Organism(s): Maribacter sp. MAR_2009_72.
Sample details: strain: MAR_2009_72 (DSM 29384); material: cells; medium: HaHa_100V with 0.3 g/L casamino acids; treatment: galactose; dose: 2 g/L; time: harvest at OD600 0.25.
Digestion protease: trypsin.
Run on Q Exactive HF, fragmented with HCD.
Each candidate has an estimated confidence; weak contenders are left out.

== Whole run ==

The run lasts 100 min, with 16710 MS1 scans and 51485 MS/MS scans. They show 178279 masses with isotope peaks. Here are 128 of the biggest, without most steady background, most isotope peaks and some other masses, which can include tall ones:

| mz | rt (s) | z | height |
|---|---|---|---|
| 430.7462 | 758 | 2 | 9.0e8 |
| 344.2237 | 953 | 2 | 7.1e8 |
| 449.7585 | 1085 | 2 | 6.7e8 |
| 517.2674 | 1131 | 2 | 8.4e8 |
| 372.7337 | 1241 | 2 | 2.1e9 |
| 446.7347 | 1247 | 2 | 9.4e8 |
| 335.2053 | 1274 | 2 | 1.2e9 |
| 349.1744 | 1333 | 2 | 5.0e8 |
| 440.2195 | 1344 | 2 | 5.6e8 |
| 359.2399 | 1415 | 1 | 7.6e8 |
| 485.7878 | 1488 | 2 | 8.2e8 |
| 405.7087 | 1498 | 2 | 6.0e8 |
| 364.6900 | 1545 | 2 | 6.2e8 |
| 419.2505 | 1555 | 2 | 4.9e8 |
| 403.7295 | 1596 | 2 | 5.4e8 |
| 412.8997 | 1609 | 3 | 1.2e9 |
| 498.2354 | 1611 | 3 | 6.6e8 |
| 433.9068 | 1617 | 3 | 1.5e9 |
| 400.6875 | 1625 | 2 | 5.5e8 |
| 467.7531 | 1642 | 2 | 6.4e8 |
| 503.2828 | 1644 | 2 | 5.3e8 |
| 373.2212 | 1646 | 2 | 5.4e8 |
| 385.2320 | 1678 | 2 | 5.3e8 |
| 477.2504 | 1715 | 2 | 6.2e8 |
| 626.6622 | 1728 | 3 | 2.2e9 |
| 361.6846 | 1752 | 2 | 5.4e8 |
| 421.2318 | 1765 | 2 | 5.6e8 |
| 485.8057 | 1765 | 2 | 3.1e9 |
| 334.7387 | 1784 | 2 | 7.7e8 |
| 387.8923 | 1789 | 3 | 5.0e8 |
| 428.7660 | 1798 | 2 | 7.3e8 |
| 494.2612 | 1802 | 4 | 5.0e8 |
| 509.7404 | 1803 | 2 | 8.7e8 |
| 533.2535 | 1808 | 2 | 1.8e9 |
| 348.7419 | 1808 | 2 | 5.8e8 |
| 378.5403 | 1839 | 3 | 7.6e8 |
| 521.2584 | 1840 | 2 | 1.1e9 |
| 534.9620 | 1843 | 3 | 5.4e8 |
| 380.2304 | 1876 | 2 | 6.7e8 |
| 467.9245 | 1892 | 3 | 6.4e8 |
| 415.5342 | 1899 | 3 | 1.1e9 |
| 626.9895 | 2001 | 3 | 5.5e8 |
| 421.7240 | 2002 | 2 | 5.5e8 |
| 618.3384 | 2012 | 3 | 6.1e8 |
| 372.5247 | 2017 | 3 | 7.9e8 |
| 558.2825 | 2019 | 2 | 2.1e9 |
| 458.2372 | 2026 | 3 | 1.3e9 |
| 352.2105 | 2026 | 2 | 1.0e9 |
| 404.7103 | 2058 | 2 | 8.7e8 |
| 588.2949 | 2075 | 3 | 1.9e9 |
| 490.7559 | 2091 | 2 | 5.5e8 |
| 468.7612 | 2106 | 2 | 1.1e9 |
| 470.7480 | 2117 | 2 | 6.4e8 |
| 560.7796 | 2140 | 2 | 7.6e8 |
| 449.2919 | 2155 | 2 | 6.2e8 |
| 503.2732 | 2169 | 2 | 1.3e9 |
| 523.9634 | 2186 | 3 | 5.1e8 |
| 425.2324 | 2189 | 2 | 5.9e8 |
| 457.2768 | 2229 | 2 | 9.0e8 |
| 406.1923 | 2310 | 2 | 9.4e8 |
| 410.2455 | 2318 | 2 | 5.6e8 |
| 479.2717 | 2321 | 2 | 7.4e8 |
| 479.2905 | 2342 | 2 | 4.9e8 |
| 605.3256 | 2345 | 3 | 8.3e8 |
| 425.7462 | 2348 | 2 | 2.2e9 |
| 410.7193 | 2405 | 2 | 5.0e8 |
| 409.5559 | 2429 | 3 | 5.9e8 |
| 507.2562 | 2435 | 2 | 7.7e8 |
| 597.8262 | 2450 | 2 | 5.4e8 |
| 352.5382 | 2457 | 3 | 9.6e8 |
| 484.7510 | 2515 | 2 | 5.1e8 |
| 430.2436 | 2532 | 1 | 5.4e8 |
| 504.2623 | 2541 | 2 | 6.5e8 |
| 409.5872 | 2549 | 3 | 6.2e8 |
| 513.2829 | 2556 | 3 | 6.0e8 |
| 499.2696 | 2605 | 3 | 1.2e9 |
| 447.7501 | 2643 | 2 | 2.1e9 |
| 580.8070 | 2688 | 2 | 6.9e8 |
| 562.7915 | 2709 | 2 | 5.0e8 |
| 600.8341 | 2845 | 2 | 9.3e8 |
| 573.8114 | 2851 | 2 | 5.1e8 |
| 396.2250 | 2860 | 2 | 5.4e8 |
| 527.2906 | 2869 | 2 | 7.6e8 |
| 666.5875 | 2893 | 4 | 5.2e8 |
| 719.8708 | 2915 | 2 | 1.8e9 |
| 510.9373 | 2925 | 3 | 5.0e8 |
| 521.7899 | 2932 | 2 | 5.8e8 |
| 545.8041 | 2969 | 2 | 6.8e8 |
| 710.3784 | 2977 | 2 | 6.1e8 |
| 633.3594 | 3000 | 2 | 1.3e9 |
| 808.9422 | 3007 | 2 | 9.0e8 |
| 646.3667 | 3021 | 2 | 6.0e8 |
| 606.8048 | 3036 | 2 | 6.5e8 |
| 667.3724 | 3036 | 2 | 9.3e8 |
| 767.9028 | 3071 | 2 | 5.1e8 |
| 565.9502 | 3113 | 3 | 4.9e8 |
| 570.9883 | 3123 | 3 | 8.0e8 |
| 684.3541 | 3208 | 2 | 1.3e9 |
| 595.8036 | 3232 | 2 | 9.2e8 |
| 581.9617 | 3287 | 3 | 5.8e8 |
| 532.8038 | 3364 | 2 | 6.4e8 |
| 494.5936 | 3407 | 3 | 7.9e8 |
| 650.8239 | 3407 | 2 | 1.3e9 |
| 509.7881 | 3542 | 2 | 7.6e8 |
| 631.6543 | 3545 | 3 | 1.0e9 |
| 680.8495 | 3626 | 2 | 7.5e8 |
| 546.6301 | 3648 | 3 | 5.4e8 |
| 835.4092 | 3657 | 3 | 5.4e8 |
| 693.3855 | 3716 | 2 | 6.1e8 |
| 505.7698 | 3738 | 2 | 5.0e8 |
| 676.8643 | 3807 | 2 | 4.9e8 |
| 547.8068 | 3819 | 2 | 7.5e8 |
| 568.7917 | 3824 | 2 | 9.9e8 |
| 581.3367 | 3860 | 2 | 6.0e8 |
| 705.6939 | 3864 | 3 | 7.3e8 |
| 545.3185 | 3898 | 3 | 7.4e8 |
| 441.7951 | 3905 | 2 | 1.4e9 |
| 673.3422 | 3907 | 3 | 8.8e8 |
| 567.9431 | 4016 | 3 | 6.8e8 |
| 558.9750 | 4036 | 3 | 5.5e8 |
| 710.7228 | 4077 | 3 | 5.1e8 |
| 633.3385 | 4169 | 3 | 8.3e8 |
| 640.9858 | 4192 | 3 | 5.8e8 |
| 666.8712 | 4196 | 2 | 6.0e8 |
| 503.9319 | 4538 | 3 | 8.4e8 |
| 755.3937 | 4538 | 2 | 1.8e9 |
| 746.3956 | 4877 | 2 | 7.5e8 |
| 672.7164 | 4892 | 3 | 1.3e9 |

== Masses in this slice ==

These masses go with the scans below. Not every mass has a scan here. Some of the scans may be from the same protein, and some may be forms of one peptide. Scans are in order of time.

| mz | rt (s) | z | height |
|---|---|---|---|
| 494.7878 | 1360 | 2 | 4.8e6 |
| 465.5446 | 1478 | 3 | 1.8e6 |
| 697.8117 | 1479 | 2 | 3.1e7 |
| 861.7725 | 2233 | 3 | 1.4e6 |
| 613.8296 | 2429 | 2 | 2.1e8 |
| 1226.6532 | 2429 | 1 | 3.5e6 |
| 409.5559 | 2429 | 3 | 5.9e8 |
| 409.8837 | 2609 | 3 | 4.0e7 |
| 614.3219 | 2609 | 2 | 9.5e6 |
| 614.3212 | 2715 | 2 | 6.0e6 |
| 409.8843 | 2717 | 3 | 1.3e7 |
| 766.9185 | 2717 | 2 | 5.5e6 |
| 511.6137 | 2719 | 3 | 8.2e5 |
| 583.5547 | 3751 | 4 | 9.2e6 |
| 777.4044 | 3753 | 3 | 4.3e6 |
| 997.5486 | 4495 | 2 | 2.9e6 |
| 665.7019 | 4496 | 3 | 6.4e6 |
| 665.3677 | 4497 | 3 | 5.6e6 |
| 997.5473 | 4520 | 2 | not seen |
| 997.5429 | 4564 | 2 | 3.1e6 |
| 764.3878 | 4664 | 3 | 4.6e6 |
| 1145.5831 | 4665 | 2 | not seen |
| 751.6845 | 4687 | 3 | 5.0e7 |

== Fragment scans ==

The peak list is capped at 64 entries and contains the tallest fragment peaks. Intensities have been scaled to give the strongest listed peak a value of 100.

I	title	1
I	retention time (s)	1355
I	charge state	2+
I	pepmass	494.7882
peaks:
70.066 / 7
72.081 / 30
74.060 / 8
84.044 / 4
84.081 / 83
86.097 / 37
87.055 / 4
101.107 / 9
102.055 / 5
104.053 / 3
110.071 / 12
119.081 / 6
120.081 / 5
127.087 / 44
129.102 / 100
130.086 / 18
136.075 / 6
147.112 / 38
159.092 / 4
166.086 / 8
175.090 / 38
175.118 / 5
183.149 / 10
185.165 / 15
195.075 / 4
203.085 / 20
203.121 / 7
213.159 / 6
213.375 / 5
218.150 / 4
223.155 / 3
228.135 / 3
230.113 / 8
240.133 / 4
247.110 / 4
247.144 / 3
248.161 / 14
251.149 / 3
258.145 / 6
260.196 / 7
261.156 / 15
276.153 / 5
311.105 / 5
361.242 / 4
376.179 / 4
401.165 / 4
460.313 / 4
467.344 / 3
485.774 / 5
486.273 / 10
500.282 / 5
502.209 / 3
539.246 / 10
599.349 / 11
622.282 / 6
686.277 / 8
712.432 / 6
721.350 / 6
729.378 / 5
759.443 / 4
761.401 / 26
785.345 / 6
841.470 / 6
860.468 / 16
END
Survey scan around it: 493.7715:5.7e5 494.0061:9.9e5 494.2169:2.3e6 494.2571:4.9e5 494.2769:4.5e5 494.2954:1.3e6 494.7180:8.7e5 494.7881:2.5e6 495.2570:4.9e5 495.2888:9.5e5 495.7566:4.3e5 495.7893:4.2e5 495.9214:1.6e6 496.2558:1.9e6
Fragment annotation: immonium V = 72.08, immonium T = 74.06, immonium E-H2O = 84.04, immonium K-NH3 = 84.08, immonium L/I = 86.10, a1 = 101.11, immonium E = 102.06, y1-H2O = 129.10, y1-NH3 = 130.09, y1 = 147.11, y2 = 260.20, y3 = 361.24, internal VGDE = 401.17, y4 = 460.31, precursor-H2O²⁺ = 485.77, precursor-NH3²⁺ = 486.27, b7 = 729.38, y7 = 761.40, y8 = 860.47
Assignment: KVGDEVTLK [near certain]
Further peaks fit a co-eluting peptide: AMVM(+15.99)YDNK, 2+, precursor 494.22. Ions: b2 = 203.09, y2 = 261.16, y3 = 376.18, y4 = 539.25, y5 = 686.28, y6 = 785.35

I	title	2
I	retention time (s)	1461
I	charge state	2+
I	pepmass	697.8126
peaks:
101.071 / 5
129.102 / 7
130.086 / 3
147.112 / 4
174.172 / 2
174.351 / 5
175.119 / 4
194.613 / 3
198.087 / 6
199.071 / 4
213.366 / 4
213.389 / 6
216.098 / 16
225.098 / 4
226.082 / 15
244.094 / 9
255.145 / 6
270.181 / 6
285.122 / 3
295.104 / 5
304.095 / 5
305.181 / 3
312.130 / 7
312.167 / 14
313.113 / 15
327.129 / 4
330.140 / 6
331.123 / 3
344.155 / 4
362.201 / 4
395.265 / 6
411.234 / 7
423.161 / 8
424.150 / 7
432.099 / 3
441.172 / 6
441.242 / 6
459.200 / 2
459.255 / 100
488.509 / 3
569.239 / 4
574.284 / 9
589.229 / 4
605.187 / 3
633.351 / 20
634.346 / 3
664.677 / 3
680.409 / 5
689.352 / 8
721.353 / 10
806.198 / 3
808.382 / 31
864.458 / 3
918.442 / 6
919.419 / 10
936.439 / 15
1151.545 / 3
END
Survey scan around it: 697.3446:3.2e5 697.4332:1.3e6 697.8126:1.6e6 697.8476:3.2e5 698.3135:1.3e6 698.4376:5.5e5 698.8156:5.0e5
Fragment annotation: immonium Q = 101.07, y1-H2O = 129.10, y1-NH3 = 130.09, y1 = 147.11, a2 = 216.10, b2-H2O = 226.08, b2 = 244.09, y3 = 305.18, internal NSQ-H2O = 312.13, b3-H2O = 313.11, internal DPGG = 327.13, internal NSQ = 330.14, b3 = 331.12, internal SQQ = 344.16, y4 = 362.20, b4-H2O = 441.17, y5-H2O = 441.24, y5 = 459.26, b5-H2O = 569.24, y6 = 574.28, y7 = 721.35, y8 = 808.38, y9-H2O = 918.44, y9-NH3 = 919.42, y9 = 936.44, y11 = 1151.55
Assignment: ENSQQSFDPGGTK [near certain]

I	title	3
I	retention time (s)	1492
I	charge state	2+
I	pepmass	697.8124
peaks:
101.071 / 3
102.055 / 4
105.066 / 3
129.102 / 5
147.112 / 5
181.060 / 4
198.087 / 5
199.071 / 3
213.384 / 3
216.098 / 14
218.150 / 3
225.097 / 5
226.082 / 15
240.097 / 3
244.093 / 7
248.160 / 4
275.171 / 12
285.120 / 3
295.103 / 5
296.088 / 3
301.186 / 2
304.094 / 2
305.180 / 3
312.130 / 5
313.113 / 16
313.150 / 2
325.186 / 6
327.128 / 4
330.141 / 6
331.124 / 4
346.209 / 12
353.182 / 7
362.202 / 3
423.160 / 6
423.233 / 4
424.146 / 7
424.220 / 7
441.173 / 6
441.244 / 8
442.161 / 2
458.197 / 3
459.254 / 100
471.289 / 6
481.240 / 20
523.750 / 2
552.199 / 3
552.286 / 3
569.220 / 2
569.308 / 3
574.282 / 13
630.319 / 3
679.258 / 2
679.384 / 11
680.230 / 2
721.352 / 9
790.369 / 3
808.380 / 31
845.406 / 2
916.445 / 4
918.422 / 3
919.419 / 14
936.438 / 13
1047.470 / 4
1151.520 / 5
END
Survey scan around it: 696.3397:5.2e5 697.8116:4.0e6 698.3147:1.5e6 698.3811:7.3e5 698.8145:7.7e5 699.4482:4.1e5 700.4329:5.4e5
Same precursor as scan 2. Recurring here: scan 2's y3, y4, y5, y6, y7, y8, y9 and y11.
Fragment annotation: immonium Q = 101.07, a1 = 102.06, y1-H2O = 129.10, y1 = 147.11, a2 = 216.10, b2-H2O = 226.08, b2 = 244.09, y2 = 248.16, y3 = 305.18, internal NSQ-H2O = 312.13, b3-H2O = 313.11, internal PGGT = 313.15, internal DPGG = 327.13, internal NSQ = 330.14, b3 = 331.12, y4 = 362.20, b4-H2O = 441.17, y5-H2O = 441.24, internal NSQQ = 458.20, y5 = 459.25, y10-H2O²⁺ = 523.75, y6 = 574.28, y7 = 721.35, y8-H2O = 790.37, y8 = 808.38, y9-H2O = 918.42, y9-NH3 = 919.42, y9 = 936.44, y10-NH3 = 1047.47, y11 = 1151.52
Assignment: ENSQQSFDPGGTK [near certain]

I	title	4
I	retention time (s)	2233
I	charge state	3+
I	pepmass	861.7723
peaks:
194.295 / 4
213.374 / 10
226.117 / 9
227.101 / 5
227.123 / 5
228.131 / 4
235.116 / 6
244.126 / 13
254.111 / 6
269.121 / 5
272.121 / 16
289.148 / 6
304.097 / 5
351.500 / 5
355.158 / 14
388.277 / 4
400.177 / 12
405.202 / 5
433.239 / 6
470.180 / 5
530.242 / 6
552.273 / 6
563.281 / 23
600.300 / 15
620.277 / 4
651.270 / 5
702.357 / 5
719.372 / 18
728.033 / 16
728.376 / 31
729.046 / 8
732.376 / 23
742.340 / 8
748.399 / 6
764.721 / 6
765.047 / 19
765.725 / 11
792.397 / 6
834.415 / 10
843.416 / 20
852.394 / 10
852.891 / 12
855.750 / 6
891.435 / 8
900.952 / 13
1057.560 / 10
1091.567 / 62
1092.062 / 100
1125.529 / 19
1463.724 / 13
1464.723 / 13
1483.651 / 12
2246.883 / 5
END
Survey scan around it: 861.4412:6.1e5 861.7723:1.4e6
Fragment annotation: internal PAG = 226.12, a3 = 244.13, b3-H2O = 254.11, internal PGN = 269.12, b3 = 272.12, b4 = 400.18, y11²⁺ = 563.28, y6 = 600.30, b7-NH3 = 651.27, y7-H2O = 719.37, y15²⁺ = 732.38, y16-NH3²⁺ = 792.40, y8 = 834.42, y9 = 891.44, y18²⁺ = 900.95, y22²⁺ = 1091.57, y22²⁺ M+1 = 1092.06, y11 = 1125.53, y15 = 1463.72, y15 M+1 = 1464.72
Assignment: N(+0.98)GVQPGNISLHPAGIPHGPHPGAAER selected as M+2 [very likely]

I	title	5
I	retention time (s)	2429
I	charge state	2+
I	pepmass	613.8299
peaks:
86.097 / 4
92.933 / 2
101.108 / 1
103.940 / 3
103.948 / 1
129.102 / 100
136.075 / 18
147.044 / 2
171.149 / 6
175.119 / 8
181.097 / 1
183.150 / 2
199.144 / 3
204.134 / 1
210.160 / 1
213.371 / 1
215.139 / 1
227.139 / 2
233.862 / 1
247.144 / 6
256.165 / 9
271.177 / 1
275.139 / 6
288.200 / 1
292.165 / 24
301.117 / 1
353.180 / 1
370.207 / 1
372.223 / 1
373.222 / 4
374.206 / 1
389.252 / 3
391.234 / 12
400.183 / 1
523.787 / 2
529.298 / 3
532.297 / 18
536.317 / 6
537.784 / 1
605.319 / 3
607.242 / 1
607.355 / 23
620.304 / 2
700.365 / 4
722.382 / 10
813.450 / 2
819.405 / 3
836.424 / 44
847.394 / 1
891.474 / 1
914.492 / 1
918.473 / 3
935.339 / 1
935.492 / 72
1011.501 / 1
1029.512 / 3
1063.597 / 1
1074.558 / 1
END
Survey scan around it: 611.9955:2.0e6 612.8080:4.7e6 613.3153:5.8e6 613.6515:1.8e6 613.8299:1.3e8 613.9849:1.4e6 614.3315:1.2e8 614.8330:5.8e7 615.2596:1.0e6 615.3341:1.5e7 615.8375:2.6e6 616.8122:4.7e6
Fragment annotation: immonium L/I = 86.10, immonium K = 101.11, immonium Y = 136.08, y1 = 175.12, internal TL = 215.14, y2-NH3 = 271.18, b2-NH3 = 275.14, y2 = 288.20, b2 = 292.17, y6-NH3²⁺ = 353.18, y3-NH3 = 372.22, b3-H2O = 373.22, b3-NH3 = 374.21, y3 = 389.25, b3 = 391.23, internal VNDA = 400.18, y9-NH3²⁺ = 523.79, y9²⁺ = 532.30, y4 = 536.32, precursor-NH3²⁺ = 605.32, y5 = 607.36, b5 = 620.30, y6 = 722.38, y7-NH3 = 819.41, y7 = 836.42, y8-NH3 = 918.47, y8 = 935.49, y9 = 1063.60
Assignment: YKVNDAFTLR [near certain]
Further peaks fit a co-eluting peptide: VVDTLGNPIDGK, 2+, precursor 614.33. Ions: b2 = 199.14, y2 = 204.13, y5 = 529.30, y7 = 700.37, y8 = 813.45, y9 = 914.49, y10 = 1029.51

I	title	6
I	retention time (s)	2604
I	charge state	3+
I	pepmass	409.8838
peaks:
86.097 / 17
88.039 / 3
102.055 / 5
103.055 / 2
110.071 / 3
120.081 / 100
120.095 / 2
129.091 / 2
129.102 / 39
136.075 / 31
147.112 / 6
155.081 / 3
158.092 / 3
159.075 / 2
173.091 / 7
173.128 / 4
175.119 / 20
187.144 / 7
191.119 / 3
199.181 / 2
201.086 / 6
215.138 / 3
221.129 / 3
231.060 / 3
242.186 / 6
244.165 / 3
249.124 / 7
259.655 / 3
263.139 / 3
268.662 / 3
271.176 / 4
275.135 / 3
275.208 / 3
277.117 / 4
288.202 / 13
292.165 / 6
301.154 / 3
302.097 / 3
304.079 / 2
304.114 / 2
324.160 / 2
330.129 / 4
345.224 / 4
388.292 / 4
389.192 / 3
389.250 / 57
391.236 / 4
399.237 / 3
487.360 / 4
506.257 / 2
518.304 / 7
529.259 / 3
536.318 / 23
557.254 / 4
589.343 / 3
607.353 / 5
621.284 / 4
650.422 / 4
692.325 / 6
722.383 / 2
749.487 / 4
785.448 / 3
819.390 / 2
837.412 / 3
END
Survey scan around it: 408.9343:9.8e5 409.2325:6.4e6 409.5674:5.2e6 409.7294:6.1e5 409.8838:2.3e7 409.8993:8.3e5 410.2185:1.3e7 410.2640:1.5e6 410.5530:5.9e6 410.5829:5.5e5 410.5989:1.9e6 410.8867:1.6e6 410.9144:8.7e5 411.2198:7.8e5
Compared with scan 5, the neutral mass is about 0.98 Da heavier. Shared peaks include that scan's b2, b3, y1, y2, y3, y4, y5 and y6. Moved by the same mass: scan 5's b5 to 621.28, y7 to 837.41.
Fragment annotation: immonium L/I = 86.10, immonium D = 88.04, immonium F = 120.08, immonium Y = 136.08, y1-NH3 = 158.09, y1 = 175.12, internal TL-CO = 187.14, internal TL = 215.14, internal FT-CO = 221.13, internal N(+0.98)D = 231.06, internal FT = 249.12, y4-H2O²⁺ = 259.66, y4²⁺ = 268.66, y2-NH3 = 271.18, b2-NH3 = 275.14, y2 = 288.20, b2 = 292.17, internal N(+0.98)DA = 302.10, internal VN(+0.98)D = 330.13, y3 = 389.25, b3 = 391.24, b4 = 506.26, y4-H2O = 518.30, y4 = 536.32, y5-H2O = 589.34, y5 = 607.35, b5 = 621.28, b6 = 692.33, y6 = 722.38, y7-H2O = 819.39, y7 = 837.41
Assignment: YKVN(+0.98)DAFTLR [near certain]

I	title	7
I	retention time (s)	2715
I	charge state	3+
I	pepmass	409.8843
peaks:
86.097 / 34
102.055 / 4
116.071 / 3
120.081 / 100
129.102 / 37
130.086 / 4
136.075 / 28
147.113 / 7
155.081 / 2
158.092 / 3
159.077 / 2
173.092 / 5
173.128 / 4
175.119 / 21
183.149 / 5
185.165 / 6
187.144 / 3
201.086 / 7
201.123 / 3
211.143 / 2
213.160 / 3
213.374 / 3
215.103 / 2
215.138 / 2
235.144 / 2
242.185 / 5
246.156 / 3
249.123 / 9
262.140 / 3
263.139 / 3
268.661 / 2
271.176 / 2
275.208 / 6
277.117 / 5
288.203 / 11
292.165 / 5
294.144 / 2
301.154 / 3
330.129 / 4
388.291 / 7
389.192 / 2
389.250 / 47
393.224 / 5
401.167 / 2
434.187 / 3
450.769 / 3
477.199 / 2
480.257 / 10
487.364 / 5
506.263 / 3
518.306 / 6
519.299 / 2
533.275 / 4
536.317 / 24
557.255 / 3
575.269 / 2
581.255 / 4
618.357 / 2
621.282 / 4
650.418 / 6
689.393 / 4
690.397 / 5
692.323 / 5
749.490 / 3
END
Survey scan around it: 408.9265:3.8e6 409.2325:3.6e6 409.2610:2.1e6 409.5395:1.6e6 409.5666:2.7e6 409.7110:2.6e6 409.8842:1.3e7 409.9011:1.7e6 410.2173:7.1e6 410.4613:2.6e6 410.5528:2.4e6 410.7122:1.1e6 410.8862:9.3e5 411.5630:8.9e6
Same precursor as scan 6, but 2 min later. Shared peaks include that scan's b4, b5, b6, y1, y2, y3, y4 and y4²⁺.
Fragment annotation: immonium L/I = 86.10, immonium F = 120.08, immonium Y = 136.08, y1-NH3 = 158.09, y1 = 175.12, internal TL-CO = 187.14, internal VN(+0.98) = 215.10, internal TL = 215.14, internal FT = 249.12, y4²⁺ = 268.66, y2-NH3 = 271.18, y2 = 288.20, b2 = 292.17, internal VN(+0.98)D = 330.13, y3 = 389.25, internal VN(+0.98)DA = 401.17, b4 = 506.26, y4-H2O = 518.31, y4 = 536.32, b5 = 621.28, b6 = 692.32
Assignment: YKVN(+0.98)DAFTLR [near certain]

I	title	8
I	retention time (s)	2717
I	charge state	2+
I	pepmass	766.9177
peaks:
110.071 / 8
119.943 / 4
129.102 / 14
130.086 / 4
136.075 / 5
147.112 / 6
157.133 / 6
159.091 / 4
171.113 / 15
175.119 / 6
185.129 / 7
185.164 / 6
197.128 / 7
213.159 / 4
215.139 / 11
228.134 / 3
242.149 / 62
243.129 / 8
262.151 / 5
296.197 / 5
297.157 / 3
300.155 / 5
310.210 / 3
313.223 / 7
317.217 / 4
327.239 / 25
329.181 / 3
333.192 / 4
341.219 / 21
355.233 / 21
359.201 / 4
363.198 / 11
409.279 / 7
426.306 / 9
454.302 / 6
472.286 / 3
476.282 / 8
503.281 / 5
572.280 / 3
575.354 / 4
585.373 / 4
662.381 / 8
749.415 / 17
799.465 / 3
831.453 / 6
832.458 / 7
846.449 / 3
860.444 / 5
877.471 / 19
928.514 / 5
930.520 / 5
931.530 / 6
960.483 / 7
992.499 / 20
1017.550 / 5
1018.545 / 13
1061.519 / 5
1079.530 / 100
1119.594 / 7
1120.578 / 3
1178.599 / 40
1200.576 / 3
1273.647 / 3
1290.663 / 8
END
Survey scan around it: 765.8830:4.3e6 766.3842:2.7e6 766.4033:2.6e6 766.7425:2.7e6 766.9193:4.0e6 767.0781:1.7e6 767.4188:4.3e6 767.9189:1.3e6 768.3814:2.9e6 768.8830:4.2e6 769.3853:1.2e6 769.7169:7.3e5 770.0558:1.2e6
Fragment annotation: internal AL-CO = 157.13, b2 = 171.11, y1 = 175.12, internal AL = 185.13, internal LV-CO = 185.16, internal IT-H2O = 197.13, internal LV = 213.16, internal IT = 215.14, b3 = 242.15, y2 = 262.15, a4 = 327.24, internal GALV = 341.22, b4 = 355.23, y3 = 363.20, a5 = 426.31, b5 = 454.30, y4 = 476.28, y5 = 575.35, y6 = 662.38, y7 = 749.42, y8-NH3 = 860.44, y8 = 877.47, y9 = 992.50, y10-H2O = 1061.52, y10 = 1079.53, y11 = 1178.60
Assignment: LGALVSDQSSVITSR [near certain]

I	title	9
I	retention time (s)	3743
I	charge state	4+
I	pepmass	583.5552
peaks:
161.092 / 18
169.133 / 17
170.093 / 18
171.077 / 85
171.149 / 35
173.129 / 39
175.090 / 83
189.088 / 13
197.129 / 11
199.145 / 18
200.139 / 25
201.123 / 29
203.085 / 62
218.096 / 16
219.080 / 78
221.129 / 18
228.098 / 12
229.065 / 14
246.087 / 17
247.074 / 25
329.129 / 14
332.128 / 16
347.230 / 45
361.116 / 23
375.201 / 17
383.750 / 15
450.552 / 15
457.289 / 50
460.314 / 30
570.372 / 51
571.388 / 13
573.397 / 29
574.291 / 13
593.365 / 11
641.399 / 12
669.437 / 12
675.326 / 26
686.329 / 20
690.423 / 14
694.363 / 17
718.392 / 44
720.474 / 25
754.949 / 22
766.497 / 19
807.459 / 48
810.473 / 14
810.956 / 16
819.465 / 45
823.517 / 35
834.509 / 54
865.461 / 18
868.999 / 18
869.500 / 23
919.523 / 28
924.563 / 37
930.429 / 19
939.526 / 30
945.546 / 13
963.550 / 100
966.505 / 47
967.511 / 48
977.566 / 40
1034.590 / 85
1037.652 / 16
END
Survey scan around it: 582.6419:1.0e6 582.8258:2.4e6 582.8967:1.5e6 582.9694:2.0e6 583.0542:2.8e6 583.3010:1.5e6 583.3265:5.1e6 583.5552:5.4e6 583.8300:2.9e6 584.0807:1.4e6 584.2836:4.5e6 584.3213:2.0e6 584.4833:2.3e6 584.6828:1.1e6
Fragment annotation: a2 = 219.08, b2-H2O = 229.07, b2 = 247.07, b3 = 361.12, y7²⁺ = 383.75, y4 = 457.29, y5 = 570.37, y6 = 669.44, y13²⁺ = 690.42, y14²⁺ = 754.95, y7 = 766.50, y15-NH3²⁺ = 810.96, y15²⁺ = 819.47, y8 = 823.52, y16²⁺ = 869.00, y16²⁺ M+1 = 869.50, y17²⁺ = 919.52, y9 = 924.56, y10 = 1037.65
Assignment: DMNMTVEEVDKLTGPVIGRPK selected as M+2 [near certain]

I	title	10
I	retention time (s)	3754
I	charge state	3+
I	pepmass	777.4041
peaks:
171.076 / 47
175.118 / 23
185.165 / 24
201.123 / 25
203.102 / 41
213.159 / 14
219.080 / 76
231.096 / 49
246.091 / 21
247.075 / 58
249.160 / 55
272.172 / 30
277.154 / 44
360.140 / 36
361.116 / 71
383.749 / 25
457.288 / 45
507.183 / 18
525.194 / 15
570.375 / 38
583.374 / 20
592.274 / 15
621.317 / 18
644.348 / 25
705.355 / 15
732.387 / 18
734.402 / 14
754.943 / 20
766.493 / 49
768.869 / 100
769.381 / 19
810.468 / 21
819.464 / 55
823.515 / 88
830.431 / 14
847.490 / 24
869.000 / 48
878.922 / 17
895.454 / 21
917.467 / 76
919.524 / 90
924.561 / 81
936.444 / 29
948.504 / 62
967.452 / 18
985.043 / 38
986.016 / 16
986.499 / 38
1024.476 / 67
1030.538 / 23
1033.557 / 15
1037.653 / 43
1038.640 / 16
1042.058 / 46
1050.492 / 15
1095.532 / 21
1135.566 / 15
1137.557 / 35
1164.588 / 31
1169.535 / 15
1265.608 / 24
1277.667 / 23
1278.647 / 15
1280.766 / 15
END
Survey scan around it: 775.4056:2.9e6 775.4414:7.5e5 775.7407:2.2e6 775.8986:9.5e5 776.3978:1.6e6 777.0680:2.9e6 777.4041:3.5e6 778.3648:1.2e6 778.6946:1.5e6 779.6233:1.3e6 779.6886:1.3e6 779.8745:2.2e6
Fragment annotation: internal VI-CO = 185.17, internal TV = 201.12, internal VI = 213.16, a2 = 219.08, internal MN = 246.09, b2 = 247.08, b3 = 361.12, y7²⁺ = 383.75, y4 = 457.29, y5 = 570.38, y11²⁺ = 583.37, y14²⁺ = 754.94, y7 = 766.49, y15²⁺ = 819.46, y8 = 823.52, y16²⁺ = 869.00, y17²⁺ = 919.52, y9 = 924.56, y18²⁺ = 985.04, y19-NH3²⁺ = 1033.56, y10 = 1037.65, y19²⁺ = 1042.06, y12 = 1280.77
Assignment: DMNMTVEEVDKLTGPVIGRPK selected as M+1 [near certain]

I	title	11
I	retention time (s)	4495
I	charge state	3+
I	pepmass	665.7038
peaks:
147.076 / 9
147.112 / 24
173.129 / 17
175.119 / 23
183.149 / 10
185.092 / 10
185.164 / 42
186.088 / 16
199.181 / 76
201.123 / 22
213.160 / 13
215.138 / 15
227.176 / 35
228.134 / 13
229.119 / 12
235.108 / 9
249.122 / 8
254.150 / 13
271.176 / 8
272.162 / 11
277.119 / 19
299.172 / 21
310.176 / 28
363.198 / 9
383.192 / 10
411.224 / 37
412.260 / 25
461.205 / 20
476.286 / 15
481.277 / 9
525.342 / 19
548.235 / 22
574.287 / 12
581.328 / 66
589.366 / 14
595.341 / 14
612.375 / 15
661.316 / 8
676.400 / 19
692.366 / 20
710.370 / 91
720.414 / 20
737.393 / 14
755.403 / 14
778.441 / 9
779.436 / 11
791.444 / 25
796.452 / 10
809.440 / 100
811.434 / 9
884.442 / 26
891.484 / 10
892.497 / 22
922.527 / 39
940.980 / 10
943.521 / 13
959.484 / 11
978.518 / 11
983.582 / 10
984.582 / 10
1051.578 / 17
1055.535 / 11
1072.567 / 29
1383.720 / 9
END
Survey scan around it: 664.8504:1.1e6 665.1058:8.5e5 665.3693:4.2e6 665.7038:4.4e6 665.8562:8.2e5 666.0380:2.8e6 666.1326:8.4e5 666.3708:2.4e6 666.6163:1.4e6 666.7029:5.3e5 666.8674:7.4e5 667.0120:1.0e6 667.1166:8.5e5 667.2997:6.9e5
Fragment annotation: y2-NH3²⁺ = 147.08, y1 = 147.11, internal IS-CO = 173.13, internal SP = 185.09, internal IV-CO = 185.16, internal AN = 186.09, a2 = 199.18, internal IS = 201.12, internal IV = 213.16, internal LT = 215.14, b2 = 227.18, internal NI = 228.13, internal VE = 229.12, internal SF = 235.11, internal FE-CO = 249.12, internal GLT-H2O = 254.15, internal GLT = 272.16, internal FE = 277.12, internal LAN = 299.17, y2 = 310.18, y3 = 411.22, b4 = 412.26, internal PSFE = 461.21, b5 = 525.34, internal PSFEI = 574.29, y5 = 581.33, b6-NH3 = 595.34, b6 = 612.38, y6-H2O = 692.37, y6 = 710.37, b8-H2O = 778.44, b8-NH3 = 779.44, b8 = 796.45, y7 = 809.44, y8 = 922.53, b9 = 943.52, y9 = 1051.58, b10-NH3 = 1055.54, b10 = 1072.57
Assignment: ILANISPSFEIVEGLTYK selected as M+1 [near certain]

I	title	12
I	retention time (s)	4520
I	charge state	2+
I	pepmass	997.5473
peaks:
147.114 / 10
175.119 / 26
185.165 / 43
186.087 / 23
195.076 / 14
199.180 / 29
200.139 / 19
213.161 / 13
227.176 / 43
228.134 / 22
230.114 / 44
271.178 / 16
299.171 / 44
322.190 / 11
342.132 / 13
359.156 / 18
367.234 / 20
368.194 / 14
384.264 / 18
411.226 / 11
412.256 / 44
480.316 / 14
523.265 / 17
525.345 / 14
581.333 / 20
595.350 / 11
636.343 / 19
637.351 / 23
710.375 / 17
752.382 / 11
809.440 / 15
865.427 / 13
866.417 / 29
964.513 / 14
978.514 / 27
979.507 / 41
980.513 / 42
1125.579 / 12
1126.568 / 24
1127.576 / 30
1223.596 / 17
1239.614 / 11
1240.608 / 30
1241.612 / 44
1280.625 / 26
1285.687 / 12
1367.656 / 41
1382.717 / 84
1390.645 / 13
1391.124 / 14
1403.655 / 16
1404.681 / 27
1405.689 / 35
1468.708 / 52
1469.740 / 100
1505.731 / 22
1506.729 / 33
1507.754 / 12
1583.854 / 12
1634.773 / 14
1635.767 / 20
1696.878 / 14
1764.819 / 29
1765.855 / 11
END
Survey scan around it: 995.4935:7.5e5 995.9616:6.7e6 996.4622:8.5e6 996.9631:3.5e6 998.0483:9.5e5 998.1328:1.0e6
Fragment annotation: y1 = 147.11, a2 = 199.18, b2 = 227.18, internal LAN = 299.17, a4 = 384.26, y3 = 411.23, b4 = 412.26, b5 = 525.35, y5 = 581.33, b6-NH3 = 595.35, y6 = 710.38, y7 = 809.44, y11 = 1285.69, y12 = 1382.72, y13 = 1469.74, b15 = 1583.85, y15 = 1696.88
Assignment: ILANISPSFEIVEGLTYK [near certain]
Further peaks fit a co-eluting peptide: TQEETYNFLNDLSNFR, 2+, precursor 995.96. Ions: y1 = 175.12, b2 = 230.11, y2 = 322.19, b3 = 359.16, y4 = 523.27, y5 = 636.34, y10 = 1239.61

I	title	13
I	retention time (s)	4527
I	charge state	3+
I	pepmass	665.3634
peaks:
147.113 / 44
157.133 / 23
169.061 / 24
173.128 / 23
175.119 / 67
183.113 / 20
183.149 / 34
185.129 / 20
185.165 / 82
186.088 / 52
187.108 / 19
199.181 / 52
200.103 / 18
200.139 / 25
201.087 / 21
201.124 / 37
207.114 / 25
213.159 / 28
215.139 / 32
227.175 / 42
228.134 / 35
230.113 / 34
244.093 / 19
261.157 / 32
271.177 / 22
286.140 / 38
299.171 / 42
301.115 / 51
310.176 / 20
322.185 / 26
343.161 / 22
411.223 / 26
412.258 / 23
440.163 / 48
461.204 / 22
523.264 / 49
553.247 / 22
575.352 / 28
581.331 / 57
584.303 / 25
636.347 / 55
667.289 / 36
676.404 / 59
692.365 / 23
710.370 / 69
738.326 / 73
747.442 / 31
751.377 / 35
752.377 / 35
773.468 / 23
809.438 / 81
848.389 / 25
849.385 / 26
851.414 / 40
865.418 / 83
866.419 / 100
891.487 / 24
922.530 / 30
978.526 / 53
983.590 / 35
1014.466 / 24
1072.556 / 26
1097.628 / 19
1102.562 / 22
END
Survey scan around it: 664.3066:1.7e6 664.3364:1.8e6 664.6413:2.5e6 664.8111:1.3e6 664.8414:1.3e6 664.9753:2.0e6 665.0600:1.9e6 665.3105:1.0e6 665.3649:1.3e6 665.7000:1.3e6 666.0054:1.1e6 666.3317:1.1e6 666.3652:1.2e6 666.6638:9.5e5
Same neutral mass as scan 12, at another charge and at about the same time. Shared peaks include that scan's b2, b4, y1, y3, y5, y6 and y7.
Fragment annotation: y1 = 147.11, a2 = 199.18, b2 = 227.18, internal VEG = 286.14, internal LAN = 299.17, y2 = 310.18, y3 = 411.22, b4 = 412.26, internal PSFE = 461.20, y5 = 581.33, y6-H2O = 692.37, y6 = 710.37, y7 = 809.44, y8 = 922.53, b10 = 1072.56
Assignment: ILANISPSFEIVEGLTYK [near certain]
Further peaks fit a co-eluting peptide: TQEETYNFLNDLSNFR, 3+, precursor 664.31. Ions: y1 = 175.12, b2 = 230.11, y2 = 322.19, y4 = 523.26, y5 = 636.35, y6 = 751.38, y7 = 865.42

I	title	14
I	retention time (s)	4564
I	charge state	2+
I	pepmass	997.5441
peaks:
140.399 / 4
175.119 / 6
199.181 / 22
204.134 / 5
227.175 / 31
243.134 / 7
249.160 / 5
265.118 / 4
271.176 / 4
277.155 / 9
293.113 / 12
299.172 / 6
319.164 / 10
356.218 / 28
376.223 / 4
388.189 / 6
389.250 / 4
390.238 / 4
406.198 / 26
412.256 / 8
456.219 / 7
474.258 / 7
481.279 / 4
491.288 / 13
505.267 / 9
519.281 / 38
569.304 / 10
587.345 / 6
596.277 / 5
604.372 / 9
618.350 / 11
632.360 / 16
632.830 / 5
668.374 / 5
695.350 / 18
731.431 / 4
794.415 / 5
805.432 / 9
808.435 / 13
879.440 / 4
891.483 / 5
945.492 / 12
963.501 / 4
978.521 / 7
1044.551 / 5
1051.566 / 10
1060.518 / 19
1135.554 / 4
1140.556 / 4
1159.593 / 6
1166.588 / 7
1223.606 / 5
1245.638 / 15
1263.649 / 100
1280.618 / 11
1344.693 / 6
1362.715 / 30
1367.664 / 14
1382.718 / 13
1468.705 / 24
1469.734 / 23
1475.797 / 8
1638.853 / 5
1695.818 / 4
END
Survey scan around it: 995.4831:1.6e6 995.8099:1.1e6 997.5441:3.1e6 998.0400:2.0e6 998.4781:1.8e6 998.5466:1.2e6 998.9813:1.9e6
Same precursor as scan 12. Recurring here: that scan's b2, b4 and y12.
Fragment annotation: a2 = 199.18, b2 = 227.18, b4 = 412.26, y9 = 1051.57, y12 = 1382.72
Assignment: ILANISPSFEIVEGLTYK [very likely]

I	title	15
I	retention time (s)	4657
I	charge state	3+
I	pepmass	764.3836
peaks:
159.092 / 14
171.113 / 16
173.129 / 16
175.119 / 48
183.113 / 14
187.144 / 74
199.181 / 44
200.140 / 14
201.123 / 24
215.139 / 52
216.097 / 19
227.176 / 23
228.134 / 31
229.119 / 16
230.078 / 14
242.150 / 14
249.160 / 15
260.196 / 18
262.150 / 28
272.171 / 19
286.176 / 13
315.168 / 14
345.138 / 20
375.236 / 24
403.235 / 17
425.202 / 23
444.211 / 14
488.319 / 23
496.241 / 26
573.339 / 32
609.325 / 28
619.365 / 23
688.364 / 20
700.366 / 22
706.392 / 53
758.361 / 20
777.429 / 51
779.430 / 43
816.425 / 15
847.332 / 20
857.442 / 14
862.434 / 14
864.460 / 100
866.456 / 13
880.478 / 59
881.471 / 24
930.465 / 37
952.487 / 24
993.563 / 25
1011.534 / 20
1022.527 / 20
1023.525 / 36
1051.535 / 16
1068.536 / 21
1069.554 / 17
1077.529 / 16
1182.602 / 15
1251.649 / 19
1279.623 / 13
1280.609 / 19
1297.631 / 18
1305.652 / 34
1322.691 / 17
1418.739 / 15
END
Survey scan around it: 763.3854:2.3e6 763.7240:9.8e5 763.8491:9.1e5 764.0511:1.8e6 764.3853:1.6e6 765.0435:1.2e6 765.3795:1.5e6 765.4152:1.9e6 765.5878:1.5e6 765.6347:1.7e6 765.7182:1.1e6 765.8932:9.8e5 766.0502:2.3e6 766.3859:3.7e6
Fragment annotation: y1 = 175.12, b3 = 345.14, y3 = 403.24, b4 = 444.21, y5 = 573.34, y6 = 688.36, b7 = 758.36, y7 = 816.43, y8 = 930.47, y9 = 1077.53
Assignment: SEQVLNSIIN(+0.98)NFNQDGILDR selected as M+1 [long shot]; alternatively SEQVLNSIINN(+0.98)FNQDGILDR selected as M+1 [long shot]; alternatively SEQVLN(+0.98)SIINNFNQDGILDR selected as M+1 [long shot]; alternatively SEQVLNSIINNFNQDGILDR selected as M+2 [long shot]

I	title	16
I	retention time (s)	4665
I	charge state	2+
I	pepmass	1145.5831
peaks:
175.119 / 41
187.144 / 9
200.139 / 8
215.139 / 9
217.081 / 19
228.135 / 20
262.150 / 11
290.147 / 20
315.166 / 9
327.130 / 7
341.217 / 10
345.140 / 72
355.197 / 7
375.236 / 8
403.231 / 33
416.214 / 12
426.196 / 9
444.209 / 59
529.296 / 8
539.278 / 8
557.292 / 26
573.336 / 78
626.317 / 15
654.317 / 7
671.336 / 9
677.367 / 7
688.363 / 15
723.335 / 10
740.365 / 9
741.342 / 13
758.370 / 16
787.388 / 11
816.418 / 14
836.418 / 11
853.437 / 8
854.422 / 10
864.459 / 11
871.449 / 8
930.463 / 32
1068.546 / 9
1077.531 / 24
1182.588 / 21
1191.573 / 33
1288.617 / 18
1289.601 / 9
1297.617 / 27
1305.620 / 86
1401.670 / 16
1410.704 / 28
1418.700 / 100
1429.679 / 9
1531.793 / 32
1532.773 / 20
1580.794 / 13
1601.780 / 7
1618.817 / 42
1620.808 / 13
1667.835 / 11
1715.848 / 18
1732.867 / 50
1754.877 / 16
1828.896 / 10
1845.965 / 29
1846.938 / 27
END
Fragment annotation: y1 = 175.12, internal QV-CO = 200.14, b2 = 217.08, internal QV = 228.14, y2 = 290.15, internal LNS = 315.17, b3-H2O = 327.13, internal QVL = 341.22, b3 = 345.14, y3 = 403.23, a4 = 416.21, b4-H2O = 426.20, b4 = 444.21, a5 = 529.30, b5-H2O = 539.28, b5 = 557.29, y5 = 573.34, b6-NH3 = 654.32, b6 = 671.34, y6 = 688.36, b7-H2O = 740.37, b7-NH3 = 741.34, b7 = 758.37, y7 = 816.42, b8-H2O = 853.44, b8-NH3 = 854.42, b8 = 871.45, y8 = 930.46, y9 = 1077.53, y10 = 1191.57, y11 = 1305.62, y12-NH3 = 1401.67, y12 = 1418.70, y13 = 1531.79, b14 = 1601.78, y14 = 1618.82, y15-NH3 = 1715.85, y15 = 1732.87, y16 = 1845.97
Assignment: SEQVLNSIINNFNQDGILDR selected as M+1 [near certain]

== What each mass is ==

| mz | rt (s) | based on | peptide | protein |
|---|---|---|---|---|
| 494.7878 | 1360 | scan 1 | KVGDEVTLK | - |
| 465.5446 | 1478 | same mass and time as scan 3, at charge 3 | ENSQQSFDPGGTK | - |
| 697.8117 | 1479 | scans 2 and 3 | ENSQQSFDPGGTK | - |
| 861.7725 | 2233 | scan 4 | N(+0.98)GVQPGNISLHPAGIPHGPHPGAAER selected as M+2 | Homogentisate 1,2-dioxygenase (A0ABY0TYU0) |
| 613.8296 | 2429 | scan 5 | YKVNDAFTLR | - |
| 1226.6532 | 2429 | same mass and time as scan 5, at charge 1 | YKVNDAFTLR | - |
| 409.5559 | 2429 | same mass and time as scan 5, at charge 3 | YKVNDAFTLR | - |
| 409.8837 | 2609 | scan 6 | YKVN(+0.98)DAFTLR | - |
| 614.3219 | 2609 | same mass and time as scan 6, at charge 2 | YKVN(+0.98)DAFTLR | - |
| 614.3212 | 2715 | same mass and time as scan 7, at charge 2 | YKVN(+0.98)DAFTLR | - |
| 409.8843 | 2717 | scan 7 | YKVN(+0.98)DAFTLR | - |
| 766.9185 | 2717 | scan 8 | LGALVSDQSSVITSR | - |
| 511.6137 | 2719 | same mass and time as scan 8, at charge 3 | LGALVSDQSSVITSR | - |
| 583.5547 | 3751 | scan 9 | DMNMTVEEVDKLTGPVIGRPK selected as M+2 | - |
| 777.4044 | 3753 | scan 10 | DMNMTVEEVDKLTGPVIGRPK selected as M+1 | - |
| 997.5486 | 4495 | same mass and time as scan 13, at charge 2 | ILANISPSFEIVEGLTYK | - |
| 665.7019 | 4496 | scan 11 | ILANISPSFEIVEGLTYK selected as M+1 | - |
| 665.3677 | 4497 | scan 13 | ILANISPSFEIVEGLTYK | - |
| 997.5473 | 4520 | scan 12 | ILANISPSFEIVEGLTYK | - |
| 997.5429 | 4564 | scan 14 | ILANISPSFEIVEGLTYK | - |
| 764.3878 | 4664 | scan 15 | SEQVLNSIIN(+0.98)NFNQDGILDR selected as M+1 (uncertain) | - |
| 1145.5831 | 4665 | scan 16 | SEQVLNSIINNFNQDGILDR selected as M+1 | - |
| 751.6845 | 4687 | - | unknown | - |